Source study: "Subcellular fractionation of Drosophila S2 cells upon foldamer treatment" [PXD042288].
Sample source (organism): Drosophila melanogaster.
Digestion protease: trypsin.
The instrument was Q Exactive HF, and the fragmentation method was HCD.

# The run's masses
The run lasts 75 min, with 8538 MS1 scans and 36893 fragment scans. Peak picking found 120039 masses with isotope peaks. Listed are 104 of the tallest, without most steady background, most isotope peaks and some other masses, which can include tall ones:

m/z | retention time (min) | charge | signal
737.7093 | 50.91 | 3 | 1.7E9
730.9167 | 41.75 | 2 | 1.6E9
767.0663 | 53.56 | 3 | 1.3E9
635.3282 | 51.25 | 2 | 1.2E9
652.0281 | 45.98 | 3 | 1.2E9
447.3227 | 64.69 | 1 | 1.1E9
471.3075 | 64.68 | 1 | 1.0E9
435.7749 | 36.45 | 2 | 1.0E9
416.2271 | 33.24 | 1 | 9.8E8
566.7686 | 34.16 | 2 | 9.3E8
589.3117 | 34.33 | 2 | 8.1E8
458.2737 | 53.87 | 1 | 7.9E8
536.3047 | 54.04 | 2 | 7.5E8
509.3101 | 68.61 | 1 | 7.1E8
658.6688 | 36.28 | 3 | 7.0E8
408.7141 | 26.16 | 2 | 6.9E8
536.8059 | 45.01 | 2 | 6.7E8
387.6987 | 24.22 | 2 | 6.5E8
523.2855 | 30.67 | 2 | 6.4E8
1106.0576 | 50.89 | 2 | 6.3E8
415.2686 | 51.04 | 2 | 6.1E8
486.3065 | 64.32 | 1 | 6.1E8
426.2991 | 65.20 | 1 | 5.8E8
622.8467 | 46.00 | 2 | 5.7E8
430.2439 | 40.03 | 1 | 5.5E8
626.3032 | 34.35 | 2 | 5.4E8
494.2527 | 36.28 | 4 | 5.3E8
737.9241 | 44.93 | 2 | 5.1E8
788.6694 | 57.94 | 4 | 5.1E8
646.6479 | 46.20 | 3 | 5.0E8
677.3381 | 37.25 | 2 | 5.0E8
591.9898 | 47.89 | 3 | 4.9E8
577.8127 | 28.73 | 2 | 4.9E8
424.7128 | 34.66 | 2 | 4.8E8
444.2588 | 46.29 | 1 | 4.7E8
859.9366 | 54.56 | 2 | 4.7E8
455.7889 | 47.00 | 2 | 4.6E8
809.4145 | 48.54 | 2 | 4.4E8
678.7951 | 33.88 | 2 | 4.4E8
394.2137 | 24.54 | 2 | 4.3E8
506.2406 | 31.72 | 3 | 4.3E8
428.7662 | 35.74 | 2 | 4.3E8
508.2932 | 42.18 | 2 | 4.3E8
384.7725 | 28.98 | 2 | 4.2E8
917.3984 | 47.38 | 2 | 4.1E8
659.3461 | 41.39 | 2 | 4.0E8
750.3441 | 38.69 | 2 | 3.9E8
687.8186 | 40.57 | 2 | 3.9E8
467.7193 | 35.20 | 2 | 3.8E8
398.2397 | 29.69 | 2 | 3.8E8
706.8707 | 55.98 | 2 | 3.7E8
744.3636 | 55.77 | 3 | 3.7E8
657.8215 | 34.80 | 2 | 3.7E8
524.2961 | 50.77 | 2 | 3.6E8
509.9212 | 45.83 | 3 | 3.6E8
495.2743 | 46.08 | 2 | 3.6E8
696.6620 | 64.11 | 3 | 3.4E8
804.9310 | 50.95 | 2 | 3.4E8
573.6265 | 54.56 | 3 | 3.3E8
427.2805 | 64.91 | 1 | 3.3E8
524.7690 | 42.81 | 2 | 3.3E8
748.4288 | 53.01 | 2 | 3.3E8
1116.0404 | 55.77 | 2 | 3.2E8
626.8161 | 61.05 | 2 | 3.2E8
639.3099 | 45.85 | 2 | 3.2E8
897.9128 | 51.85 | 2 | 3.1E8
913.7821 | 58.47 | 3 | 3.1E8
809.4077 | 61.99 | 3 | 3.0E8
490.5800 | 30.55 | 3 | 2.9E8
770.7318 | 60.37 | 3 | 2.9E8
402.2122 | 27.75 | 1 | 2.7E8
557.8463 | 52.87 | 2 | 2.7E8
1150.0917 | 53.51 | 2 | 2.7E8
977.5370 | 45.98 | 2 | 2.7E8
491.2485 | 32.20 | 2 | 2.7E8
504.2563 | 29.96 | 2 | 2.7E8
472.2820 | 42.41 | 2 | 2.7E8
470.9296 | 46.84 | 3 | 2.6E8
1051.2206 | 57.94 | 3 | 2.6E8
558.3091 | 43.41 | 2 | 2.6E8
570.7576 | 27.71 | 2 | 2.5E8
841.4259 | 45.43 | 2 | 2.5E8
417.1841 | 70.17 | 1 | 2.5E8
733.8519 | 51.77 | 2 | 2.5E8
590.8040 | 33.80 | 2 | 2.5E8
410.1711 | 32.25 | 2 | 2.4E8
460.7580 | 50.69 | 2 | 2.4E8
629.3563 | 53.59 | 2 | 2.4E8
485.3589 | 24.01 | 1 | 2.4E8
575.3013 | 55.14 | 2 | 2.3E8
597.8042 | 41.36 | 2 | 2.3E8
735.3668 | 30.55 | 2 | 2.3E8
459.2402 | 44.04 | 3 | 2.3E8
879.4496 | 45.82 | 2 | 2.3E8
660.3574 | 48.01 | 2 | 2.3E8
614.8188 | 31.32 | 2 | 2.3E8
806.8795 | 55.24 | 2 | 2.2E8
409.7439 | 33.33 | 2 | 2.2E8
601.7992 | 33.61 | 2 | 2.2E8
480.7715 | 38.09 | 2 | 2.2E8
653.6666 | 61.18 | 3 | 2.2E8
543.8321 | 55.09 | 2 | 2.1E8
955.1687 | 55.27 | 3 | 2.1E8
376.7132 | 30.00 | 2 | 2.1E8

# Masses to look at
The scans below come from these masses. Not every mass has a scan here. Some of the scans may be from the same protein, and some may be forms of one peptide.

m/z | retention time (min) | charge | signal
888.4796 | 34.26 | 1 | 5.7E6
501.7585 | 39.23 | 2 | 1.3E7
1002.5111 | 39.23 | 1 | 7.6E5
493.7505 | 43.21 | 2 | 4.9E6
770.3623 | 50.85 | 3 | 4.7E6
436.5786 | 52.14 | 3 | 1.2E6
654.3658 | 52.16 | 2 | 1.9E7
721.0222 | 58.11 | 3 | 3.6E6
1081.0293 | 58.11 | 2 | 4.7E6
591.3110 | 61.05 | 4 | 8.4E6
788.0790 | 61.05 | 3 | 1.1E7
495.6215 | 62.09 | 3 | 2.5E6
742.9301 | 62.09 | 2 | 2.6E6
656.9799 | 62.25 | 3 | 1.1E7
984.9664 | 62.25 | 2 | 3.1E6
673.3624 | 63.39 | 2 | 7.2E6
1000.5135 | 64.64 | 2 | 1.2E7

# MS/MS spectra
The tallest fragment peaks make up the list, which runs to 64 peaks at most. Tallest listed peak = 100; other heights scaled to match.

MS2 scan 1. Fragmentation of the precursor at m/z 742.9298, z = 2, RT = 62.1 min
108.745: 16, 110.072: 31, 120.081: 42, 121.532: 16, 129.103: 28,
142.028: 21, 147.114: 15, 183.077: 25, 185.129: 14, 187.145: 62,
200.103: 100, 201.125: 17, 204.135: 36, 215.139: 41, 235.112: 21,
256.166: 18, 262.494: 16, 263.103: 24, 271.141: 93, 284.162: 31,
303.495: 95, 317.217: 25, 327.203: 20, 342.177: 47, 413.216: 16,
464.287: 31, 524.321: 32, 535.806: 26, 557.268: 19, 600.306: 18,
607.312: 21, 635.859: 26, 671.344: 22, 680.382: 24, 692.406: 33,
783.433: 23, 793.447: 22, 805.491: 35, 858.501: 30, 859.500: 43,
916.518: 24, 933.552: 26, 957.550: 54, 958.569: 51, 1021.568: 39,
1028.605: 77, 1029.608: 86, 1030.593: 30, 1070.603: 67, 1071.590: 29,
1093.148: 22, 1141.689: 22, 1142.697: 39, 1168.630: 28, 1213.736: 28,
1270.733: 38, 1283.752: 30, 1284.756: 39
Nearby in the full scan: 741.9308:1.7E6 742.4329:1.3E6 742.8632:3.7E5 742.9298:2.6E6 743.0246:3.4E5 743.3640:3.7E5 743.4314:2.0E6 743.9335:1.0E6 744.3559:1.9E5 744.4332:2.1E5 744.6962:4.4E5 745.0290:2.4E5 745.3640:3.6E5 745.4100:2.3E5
Assignment: TISIHQLIDFLGK 99%
Peak assignments: 110.07 immonium H, 120.08 immonium F, 129.10 y1-H2O, 147.11 y1, 187.15 a2, 204.14 y2, 215.14 b2, 284.16 b3-H2O, 317.22 y3, 464.29 y4, 535.81 y9^2+, 635.86 y11^2+, 680.38 b6, 692.41 y6, 793.45 b7, 805.49 y7, 916.52 y8-NH3, 933.55 y8, 1021.57 b9, 1070.60 y9, 1168.63 b10, 1270.73 y11

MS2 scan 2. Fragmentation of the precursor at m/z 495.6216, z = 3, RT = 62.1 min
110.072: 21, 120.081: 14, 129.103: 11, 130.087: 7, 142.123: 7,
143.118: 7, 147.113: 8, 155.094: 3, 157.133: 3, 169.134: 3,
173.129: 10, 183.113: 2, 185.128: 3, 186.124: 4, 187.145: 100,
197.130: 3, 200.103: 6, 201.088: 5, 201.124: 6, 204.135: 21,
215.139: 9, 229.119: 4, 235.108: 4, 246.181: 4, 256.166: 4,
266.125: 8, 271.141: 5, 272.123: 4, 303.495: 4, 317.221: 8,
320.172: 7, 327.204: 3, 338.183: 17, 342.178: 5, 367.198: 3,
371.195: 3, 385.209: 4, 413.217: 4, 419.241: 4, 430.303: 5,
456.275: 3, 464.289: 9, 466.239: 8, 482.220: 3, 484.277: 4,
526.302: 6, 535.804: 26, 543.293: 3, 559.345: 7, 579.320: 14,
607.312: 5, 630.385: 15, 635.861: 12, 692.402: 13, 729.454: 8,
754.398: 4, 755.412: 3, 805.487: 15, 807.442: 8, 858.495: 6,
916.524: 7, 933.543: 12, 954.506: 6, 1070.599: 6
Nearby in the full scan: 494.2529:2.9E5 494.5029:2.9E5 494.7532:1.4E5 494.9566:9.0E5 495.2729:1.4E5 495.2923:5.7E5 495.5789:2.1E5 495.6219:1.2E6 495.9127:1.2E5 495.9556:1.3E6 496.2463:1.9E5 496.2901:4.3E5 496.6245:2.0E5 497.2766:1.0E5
Same neutral mass as scan 1, in a different charge state and at about the same time. Shared peaks include that scan's y3, y4, y6, y7, y8, y9, y9^2+ and y11^2+.
Assignment: TISIHQLIDFLGK 99%
Peak assignments: 110.07 immonium H, 120.08 immonium F, 129.10 y1-H2O, 130.09 y1-NH3, 147.11 y1, 173.13 IS-CO internal, 183.11 IS-H2O internal, 186.12 y2-H2O, 187.15 a2, 197.13 b2-H2O, 201.12 IS internal, 204.14 y2, 215.14 b2, 229.12 ID internal, 266.13 HQ internal, 317.22 y3, 320.17 SIH-H2O internal, 338.18 SIH internal, 464.29 y4, 466.24 SIHQ internal, 535.80 y9^2+, 579.32 y5, 635.86 y11^2+, 692.40 y6, 805.49 y7, 916.52 y8-NH3, 933.54 y8, 1070.60 y9

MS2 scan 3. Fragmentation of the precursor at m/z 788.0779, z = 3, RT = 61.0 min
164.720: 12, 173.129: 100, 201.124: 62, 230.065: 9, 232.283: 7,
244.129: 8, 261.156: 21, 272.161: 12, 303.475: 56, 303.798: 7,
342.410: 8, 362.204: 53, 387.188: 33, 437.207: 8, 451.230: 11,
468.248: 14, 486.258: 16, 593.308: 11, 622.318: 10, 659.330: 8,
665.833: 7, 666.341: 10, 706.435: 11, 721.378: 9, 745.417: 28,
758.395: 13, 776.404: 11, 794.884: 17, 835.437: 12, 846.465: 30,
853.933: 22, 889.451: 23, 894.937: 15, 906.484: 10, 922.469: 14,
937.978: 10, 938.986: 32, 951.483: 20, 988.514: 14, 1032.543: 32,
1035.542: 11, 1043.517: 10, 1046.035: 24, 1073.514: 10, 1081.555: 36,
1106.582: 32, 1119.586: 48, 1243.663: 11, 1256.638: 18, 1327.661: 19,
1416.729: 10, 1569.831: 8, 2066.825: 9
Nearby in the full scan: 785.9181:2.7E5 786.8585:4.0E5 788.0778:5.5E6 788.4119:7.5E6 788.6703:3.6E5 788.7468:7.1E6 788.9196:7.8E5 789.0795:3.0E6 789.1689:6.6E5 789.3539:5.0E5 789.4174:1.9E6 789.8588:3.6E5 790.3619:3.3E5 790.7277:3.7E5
Assignment: SLADVVAHEIAHSWTGNLVTNK 99%
Peak assignments: 173.13 a2, 201.12 b2, 244.13 y2-NH3, 261.16 y2, 272.16 b3, 362.20 y3, 387.19 b4, 451.23 AHEI internal, 468.25 b5-H2O, 486.26 b5, 622.32 b12^2+, 665.83 b13^2+, 666.34 b13^2+ isotope, 745.42 y7, 776.40 y14-H2O^2+, 846.47 y8, 853.93 y15^2+, 889.45 y16^2+, 894.94 b17^2+, 922.47 b9, 938.99 y17^2+, 951.48 b18^2+, 988.51 y18^2+, 1032.54 y9, 1035.54 b10, 1046.04 y19^2+, 1081.56 y20^2+, 1106.58 b11, 1119.59 y10, 1243.66 b12, 1256.64 y11, 1327.66 y12, 1569.83 y14

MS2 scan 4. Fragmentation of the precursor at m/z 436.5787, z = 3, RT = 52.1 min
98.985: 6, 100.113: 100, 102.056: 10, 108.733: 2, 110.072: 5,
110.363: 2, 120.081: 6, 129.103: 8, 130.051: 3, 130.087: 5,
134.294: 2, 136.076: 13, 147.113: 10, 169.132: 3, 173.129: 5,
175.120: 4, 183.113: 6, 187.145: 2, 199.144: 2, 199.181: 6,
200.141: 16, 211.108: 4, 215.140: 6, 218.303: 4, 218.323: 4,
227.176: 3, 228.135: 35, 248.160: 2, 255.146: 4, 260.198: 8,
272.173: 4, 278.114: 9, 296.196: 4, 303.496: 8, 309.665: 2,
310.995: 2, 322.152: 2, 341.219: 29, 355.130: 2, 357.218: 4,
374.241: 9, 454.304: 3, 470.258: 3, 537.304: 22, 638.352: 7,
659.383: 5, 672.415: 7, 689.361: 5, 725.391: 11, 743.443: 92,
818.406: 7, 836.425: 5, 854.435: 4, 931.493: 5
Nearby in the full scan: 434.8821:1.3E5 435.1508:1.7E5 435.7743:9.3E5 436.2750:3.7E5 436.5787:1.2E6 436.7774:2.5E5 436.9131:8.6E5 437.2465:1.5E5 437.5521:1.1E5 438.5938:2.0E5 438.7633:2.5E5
Assignment: INLLESTYNLK 99%
Peak assignments: 102.06 immonium E, 129.10 y1-H2O, 130.09 y1-NH3, 136.08 immonium Y, 147.11 y1, 200.14 a2, 211.11 b2-NH3, 228.14 b2, 260.20 y2, 341.22 b3, 357.22 y3-NH3, 374.24 y3, 454.30 b4, 537.30 y4, 638.35 y5, 725.39 y6, 836.43 y7-H2O, 854.44 y7

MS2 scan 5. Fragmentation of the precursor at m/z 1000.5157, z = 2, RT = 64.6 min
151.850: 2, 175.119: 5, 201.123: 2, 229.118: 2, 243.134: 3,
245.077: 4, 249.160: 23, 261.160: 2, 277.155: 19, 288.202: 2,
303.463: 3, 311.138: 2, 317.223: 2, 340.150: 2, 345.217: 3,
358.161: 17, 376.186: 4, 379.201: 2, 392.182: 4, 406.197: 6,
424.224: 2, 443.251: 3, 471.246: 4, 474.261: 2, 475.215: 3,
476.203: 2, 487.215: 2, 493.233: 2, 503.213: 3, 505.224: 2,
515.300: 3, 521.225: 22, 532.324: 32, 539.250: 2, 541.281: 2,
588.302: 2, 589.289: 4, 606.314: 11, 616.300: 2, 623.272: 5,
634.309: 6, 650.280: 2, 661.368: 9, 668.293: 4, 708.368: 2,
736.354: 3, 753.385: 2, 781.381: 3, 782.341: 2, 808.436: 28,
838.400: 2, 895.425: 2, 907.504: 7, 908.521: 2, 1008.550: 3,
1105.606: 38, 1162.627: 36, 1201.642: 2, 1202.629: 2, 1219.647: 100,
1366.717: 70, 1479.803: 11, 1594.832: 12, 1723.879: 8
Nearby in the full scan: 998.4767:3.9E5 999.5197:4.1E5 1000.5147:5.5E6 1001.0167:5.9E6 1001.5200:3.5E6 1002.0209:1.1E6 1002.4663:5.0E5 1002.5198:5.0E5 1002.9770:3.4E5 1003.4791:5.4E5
Assignment: YLEDLFGGPTVFEPFLR 99%
Peak assignments: 175.12 y1, 201.12 TV internal, 229.12 DL internal, 243.13 LE internal, 245.08 ED internal, 249.16 a2, 261.16 LF internal, 277.16 b2, 288.20 y2, 340.15 LED-H2O internal, 358.16 LED internal, 376.19 DLF internal, 406.20 b3, 471.25 LEDL internal, 493.23 a4, 503.21 b4-H2O, 515.30 y4-NH3, 521.23 b4, 532.32 y4, 606.31 a5, 616.30 b5-H2O, 634.31 b5, 661.37 y5, 753.39 a6, 781.38 b6, 808.44 y6, 838.40 b7, 895.43 b8, 907.50 y7, 1008.55 y8, 1105.61 y9, 1162.63 y10, 1201.64 y11-H2O, 1202.63 y11-NH3, 1219.65 y11, 1366.72 y12, 1479.80 y13, 1594.83 y14, 1723.88 y15

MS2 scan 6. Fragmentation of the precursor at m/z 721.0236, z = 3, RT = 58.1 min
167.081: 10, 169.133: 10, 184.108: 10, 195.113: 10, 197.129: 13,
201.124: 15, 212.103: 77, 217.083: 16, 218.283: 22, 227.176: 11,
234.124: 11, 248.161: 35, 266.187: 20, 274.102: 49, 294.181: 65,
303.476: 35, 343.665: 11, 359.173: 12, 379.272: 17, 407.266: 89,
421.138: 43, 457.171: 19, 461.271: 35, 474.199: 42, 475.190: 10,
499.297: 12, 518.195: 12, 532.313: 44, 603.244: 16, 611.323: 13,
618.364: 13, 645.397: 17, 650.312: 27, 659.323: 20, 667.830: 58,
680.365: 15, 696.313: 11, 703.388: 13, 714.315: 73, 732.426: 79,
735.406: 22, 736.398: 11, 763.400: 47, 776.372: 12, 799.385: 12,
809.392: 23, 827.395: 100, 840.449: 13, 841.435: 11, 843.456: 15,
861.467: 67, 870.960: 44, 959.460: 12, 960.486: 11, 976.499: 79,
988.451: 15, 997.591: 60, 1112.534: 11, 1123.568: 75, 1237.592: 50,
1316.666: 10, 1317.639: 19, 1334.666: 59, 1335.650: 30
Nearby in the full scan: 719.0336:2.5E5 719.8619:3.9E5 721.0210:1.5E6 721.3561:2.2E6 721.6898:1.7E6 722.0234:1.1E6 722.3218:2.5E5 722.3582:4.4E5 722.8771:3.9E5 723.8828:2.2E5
Assignment: SEGM[Oxidation]PPVIPNFDESLANVTK 99%
Peak assignments: 169.13 PV-CO internal, 184.11 PN-CO internal, 195.11 PP internal, 197.13 PV internal, 201.12 SL internal, 212.10 PN internal, 217.08 b2, 248.16 y2, 274.10 b3, 294.18 PPV internal, 359.17 PNF internal, 407.27 PPVI internal, 421.14 b4, 461.27 y4, 474.20 PNFD internal, 518.20 b5, 532.31 y5, 603.24 PNFDE internal, 618.36 PPVIPN internal, 645.40 y6, 650.31 b7-CH4SO, 659.32 y12-NH3^2+, 667.83 y12^2+, 696.31 b7-H2O, 714.32 b7, 732.43 y7, 763.40 b8-CH4SO, 809.39 b8-H2O, 827.40 b8, 843.46 y8-H2O, 861.47 y8, 870.96 y16^2+, 959.46 y9-NH3, 976.50 y9, 1123.57 y10, 1237.59 y11, 1316.67 y12-H2O, 1317.64 y12-NH3, 1334.67 y12

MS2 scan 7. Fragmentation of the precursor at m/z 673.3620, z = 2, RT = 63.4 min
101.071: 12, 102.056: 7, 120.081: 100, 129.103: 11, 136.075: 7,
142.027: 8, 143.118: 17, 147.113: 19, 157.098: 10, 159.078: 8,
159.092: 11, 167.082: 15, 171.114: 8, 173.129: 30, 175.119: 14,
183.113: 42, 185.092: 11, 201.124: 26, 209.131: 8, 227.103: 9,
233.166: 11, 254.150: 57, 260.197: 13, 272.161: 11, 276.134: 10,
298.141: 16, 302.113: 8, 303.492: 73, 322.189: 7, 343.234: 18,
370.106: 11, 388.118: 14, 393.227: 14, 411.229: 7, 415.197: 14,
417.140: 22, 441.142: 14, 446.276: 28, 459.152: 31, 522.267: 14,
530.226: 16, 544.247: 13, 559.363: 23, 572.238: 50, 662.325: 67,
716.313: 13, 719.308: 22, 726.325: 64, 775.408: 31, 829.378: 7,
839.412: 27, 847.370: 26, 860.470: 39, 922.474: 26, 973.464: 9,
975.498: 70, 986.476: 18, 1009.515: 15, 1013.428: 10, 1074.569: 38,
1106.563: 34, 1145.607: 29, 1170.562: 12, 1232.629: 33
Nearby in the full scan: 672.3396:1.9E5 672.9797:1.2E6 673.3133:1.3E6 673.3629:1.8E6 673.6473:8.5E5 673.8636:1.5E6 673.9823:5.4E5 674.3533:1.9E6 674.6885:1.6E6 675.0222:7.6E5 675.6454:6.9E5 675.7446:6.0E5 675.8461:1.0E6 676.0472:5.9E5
Assignment: LSAVDWDLWLK 99%
Peak assignments: 129.10 y1-H2O, 147.11 y1, 159.09 immonium W, 173.13 a2, 183.11 b2-H2O, 201.12 b2, 254.15 b3-H2O, 260.20 y2, 272.16 b3, 415.20 WDL internal, 417.14 DWD internal, 446.28 y3, 530.23 DWDL internal, 559.36 y4, 860.47 y6, 975.50 y7, 1074.57 y8, 1145.61 y9, 1232.63 y10

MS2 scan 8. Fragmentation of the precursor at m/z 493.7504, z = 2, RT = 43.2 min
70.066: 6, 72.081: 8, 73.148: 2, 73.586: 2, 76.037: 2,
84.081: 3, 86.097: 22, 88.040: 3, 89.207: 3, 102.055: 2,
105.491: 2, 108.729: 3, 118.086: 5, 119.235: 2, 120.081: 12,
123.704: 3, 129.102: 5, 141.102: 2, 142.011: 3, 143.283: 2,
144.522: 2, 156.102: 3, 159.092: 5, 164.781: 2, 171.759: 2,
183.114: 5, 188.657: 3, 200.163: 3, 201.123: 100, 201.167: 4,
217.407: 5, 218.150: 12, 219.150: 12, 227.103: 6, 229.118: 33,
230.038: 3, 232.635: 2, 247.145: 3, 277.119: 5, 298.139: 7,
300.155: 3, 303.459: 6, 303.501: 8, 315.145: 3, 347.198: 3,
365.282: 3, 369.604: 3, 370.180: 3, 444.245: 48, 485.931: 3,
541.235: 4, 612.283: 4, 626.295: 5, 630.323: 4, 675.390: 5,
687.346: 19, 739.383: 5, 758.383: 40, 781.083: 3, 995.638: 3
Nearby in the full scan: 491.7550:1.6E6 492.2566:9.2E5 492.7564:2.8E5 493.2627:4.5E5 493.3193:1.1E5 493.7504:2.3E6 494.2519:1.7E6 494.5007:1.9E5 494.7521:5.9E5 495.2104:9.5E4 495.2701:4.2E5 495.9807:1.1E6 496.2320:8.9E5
Assignment: DLAGWPEAK 99%
Peak assignments: 70.07 immonium P, 84.08 immonium K-NH3, 86.10 immonium L/I, 88.04 a1, 102.06 immonium E, 129.10 y1-H2O, 159.09 immonium W, 201.12 a2, 218.15 y2, 227.10 PE internal, 229.12 b2, 298.14 PEA internal, 300.16 b3, 315.15 AGW internal, 444.25 y4, 630.32 y5, 687.35 y6, 758.38 y7

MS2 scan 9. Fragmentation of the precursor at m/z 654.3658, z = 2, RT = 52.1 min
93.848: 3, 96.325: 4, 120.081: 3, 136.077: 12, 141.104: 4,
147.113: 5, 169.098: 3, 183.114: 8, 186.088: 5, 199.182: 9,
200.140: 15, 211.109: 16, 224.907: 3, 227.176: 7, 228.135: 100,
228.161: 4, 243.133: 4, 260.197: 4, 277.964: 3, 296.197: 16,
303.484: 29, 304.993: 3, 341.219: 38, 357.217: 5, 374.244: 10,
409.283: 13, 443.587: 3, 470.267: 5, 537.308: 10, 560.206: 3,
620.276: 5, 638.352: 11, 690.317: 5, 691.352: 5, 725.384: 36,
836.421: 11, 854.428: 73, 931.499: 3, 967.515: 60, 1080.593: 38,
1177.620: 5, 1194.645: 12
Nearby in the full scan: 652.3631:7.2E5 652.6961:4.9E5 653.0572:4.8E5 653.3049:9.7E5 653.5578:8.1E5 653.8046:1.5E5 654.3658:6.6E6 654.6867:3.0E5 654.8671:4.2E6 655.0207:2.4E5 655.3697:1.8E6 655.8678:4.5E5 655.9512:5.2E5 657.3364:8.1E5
The same neutral mass as scan 4, at another charge and at about the same time. Shared peaks include scan 4's b3, y1, y2, y3, y4, y5, y6 and y7.
Assignment: INLLESTYNLK 99%
Peak assignments: 136.08 immonium Y, 147.11 y1, 199.18 LL-CO internal, 200.14 a2, 211.11 b2-NH3, 227.18 LL internal, 228.14 b2, 243.13 LE internal, 260.20 y2, 341.22 b3, 357.22 y3-NH3, 374.24 y3, 537.31 y4, 638.35 y5, 725.38 y6, 836.42 y7-H2O, 854.43 y7, 967.52 y8, 1080.59 y9, 1177.62 y10-NH3, 1194.65 y10

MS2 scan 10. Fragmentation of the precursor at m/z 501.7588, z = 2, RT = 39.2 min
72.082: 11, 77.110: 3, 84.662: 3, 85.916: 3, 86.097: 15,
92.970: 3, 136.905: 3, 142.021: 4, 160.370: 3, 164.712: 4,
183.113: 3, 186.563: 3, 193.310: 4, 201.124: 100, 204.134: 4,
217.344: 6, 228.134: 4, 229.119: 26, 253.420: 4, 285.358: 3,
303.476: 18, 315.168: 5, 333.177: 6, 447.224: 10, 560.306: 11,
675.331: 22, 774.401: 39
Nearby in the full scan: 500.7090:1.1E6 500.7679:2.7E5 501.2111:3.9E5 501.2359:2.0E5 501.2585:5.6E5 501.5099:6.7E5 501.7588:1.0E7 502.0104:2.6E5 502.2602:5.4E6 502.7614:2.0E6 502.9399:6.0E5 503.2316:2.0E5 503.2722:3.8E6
Assignment: DIVDLNEGK 99%
Peak assignments: 72.08 immonium V, 86.10 immonium L/I, 201.12 a2, 204.13 y2, 228.13 LN internal, 229.12 b2, 315.17 y3-H2O, 333.18 y3, 447.22 y4, 560.31 y5, 675.33 y6, 774.40 y7

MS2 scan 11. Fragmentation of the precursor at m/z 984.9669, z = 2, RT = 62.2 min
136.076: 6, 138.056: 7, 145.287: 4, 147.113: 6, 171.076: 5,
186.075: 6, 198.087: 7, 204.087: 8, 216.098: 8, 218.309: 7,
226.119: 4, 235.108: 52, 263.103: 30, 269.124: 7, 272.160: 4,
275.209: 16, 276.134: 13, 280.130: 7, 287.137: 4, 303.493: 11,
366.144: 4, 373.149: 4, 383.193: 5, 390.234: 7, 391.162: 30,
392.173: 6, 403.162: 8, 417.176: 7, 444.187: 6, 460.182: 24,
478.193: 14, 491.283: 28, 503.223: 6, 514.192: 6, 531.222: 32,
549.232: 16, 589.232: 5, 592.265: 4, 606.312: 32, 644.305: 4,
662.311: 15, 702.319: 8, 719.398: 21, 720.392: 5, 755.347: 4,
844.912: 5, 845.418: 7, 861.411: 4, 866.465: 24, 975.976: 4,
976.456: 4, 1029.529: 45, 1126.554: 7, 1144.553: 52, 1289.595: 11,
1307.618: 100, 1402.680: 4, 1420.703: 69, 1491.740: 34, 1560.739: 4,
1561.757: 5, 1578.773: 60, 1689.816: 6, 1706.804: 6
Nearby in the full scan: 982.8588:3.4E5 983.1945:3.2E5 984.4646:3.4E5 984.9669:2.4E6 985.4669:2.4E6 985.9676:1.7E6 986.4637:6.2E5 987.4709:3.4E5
Assignment: DFQSALYDYFIDTDKK 99%
Peak assignments: 136.08 immonium Y, 147.11 y1, 198.09 QS-H2O internal, 216.10 QS internal, 235.11 a2, 263.10 b2, 269.12 QSA-H2O internal, 272.16 SAL internal, 275.21 y2, 276.13 FQ internal, 287.14 QSA internal, 373.15 b3-H2O, 390.23 y3, 391.16 b3, 460.18 b4-H2O, 478.19 b4, 491.28 y4, 531.22 b5-H2O, 549.23 b5, 589.23 YDYF internal, 606.31 y5, 644.31 b6-H2O, 662.31 b6, 719.40 y6, 844.91 y14-H2O^2+, 845.42 y14-H2O^2+ isotope, 866.47 y7, 976.46 precursor-NH3^2+, 1029.53 y8, 1126.55 y9-H2O, 1144.55 y9, 1307.62 y10, 1402.68 y11-H2O, 1420.70 y11, 1491.74 y12, 1561.76 y13-NH3, 1578.77 y13, 1689.82 y14-NH3

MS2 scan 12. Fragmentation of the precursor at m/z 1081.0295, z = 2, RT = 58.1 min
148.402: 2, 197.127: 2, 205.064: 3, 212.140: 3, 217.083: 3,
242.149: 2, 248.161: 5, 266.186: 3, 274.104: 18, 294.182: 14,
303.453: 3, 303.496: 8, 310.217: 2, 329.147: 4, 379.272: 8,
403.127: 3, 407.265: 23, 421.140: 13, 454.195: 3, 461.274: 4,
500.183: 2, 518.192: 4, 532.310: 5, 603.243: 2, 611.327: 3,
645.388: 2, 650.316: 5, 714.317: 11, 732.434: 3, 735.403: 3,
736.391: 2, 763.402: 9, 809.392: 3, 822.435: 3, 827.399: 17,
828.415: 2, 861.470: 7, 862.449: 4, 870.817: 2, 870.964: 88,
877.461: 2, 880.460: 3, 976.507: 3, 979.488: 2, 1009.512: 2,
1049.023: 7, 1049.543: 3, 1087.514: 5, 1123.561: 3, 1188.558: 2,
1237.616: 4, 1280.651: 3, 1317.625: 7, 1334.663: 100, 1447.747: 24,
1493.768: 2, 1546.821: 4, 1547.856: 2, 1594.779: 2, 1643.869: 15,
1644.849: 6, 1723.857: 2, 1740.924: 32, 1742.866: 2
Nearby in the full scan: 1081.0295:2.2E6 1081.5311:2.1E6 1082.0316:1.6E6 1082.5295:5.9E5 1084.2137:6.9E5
The same neutral mass as scan 6, at another charge and at about the same time. Recurring here: scan 6's y6, y7, y8, y9, y10, y11, y12 and y16^2+.
Assignment: SEGM[Oxidation]PPVIPNFDESLANVTK 99%
Peak assignments: 197.13 PV internal, 205.06 GM[Oxidation] internal, 217.08 b2, 248.16 y2, 274.10 b3, 294.18 PPV internal, 403.13 b4-H2O, 407.27 PPVI internal, 421.14 b4, 454.20 b5-CH4SO, 461.27 y4, 500.18 b5-H2O, 518.19 b5, 532.31 y5, 603.24 PNFDE internal, 645.39 y6, 650.32 b7-CH4SO, 714.32 b7, 732.43 y7, 763.40 b8-CH4SO, 809.39 b8-H2O, 822.44 y15^2+, 827.40 b8, 861.47 y8, 862.45 y16-NH3^2+, 870.96 y16^2+, 976.51 y9, 1123.56 y10, 1237.62 y11, 1317.63 y12-NH3, 1334.66 y12, 1447.75 y13, 1546.82 y14, 1643.87 y15, 1740.92 y16

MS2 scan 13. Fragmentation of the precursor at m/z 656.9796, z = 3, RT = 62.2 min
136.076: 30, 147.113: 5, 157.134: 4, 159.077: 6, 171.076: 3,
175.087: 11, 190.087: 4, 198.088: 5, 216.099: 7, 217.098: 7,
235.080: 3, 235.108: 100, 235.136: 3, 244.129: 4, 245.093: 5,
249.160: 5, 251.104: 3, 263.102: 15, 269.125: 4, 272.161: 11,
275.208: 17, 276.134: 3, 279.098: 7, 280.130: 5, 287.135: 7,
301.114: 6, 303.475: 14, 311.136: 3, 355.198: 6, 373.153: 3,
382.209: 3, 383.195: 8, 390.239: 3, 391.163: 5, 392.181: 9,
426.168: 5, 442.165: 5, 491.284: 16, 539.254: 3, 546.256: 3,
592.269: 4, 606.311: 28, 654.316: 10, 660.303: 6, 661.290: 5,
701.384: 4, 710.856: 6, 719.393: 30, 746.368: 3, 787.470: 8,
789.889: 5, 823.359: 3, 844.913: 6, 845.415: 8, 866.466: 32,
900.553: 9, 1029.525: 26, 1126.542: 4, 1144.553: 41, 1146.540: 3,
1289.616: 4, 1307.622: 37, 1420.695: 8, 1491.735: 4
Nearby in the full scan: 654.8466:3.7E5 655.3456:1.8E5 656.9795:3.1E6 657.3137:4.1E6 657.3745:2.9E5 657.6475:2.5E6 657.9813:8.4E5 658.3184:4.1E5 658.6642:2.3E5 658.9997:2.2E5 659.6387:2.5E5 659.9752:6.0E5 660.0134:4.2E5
The same neutral mass as scan 11, at another charge and at about the same time. The peaks in common include that scan's y5, y6, y7, y8, y9, y10, y11 and y12.
Assignment: DFQSALYDYFIDTDKK 99%
Peak assignments: 136.08 immonium Y, 147.11 y1, 159.08 SA internal, 198.09 QS-H2O internal, 216.10 QS internal, 235.11 a2, 244.13 DK internal, 245.09 b2-H2O, 251.10 YD-CO internal, 263.10 b2, 269.13 QSA-H2O internal, 272.16 SAL internal, 275.21 y2, 276.13 FQ internal, 279.10 YD internal, 287.14 QSA internal, 373.15 b3-H2O, 390.24 y3, 391.16 b3, 392.18 LYD internal, 426.17 DYF internal, 442.17 YDY internal, 491.28 y4, 539.25 DYFI internal, 606.31 y5, 654.32 y10^2+, 701.38 y6-H2O, 710.86 y11^2+, 719.39 y6, 746.37 y12^2+, 789.89 y13^2+, 844.91 y14-H2O^2+, 845.42 y14-NH3^2+, 866.47 y7, 1029.53 y8, 1126.54 y9-H2O, 1144.55 y9, 1289.62 y10-H2O, 1307.62 y10, 1420.70 y11, 1491.74 y12

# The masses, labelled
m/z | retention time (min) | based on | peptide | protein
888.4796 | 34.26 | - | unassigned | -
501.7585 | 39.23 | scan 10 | DIVDLNEGK | Leukotriene A(4) hydrolase (Q9VJ39)
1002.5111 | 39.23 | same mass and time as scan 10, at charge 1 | DIVDLNEGK | Leukotriene A(4) hydrolase (Q9VJ39)
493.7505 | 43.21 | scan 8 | DLAGWPEAK | Leukotriene A(4) hydrolase (Q9VJ39)
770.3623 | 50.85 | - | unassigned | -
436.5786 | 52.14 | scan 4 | INLLESTYNLK | Leukotriene A(4) hydrolase (Q9VJ39)
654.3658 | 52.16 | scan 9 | INLLESTYNLK | Leukotriene A(4) hydrolase (Q9VJ39)
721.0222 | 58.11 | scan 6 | SEGM[Oxidation]PPVIPNFDESLANVTK | Leukotriene A(4) hydrolase (Q9VJ39)
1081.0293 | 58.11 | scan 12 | SEGM[Oxidation]PPVIPNFDESLANVTK | Leukotriene A(4) hydrolase (Q9VJ39)
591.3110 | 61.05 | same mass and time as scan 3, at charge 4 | SLADVVAHEIAHSWTGNLVTNK | Leukotriene A(4) hydrolase (Q9VJ39)
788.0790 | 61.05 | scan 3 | SLADVVAHEIAHSWTGNLVTNK | Leukotriene A(4) hydrolase (Q9VJ39)
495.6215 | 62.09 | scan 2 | TISIHQLIDFLGK | Leukotriene A(4) hydrolase (Q9VJ39)
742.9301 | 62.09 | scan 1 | TISIHQLIDFLGK | Leukotriene A(4) hydrolase (Q9VJ39)
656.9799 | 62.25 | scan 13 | DFQSALYDYFIDTDKK | Leukotriene A(4) hydrolase (Q9VJ39)
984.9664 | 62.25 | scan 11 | DFQSALYDYFIDTDKK | Leukotriene A(4) hydrolase (Q9VJ39)
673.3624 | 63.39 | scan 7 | LSAVDWDLWLK | Leukotriene A(4) hydrolase (Q9VJ39)
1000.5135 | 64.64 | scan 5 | YLEDLFGGPTVFEPFLR | Leukotriene A(4) hydrolase (Q9VJ39)

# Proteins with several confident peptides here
- Scans 1, 2, 3, 4, 5, 6, 7, 8, 9, 10, 11, 12 and 13: 9 peptides of Leukotriene A(4) hydrolase (pepCG10602, Q9VJ39). These scans cover residues 357-378, 462-478, 493-508, 511-541, 564-576, 582-601 and 647-655 of its 684 residues.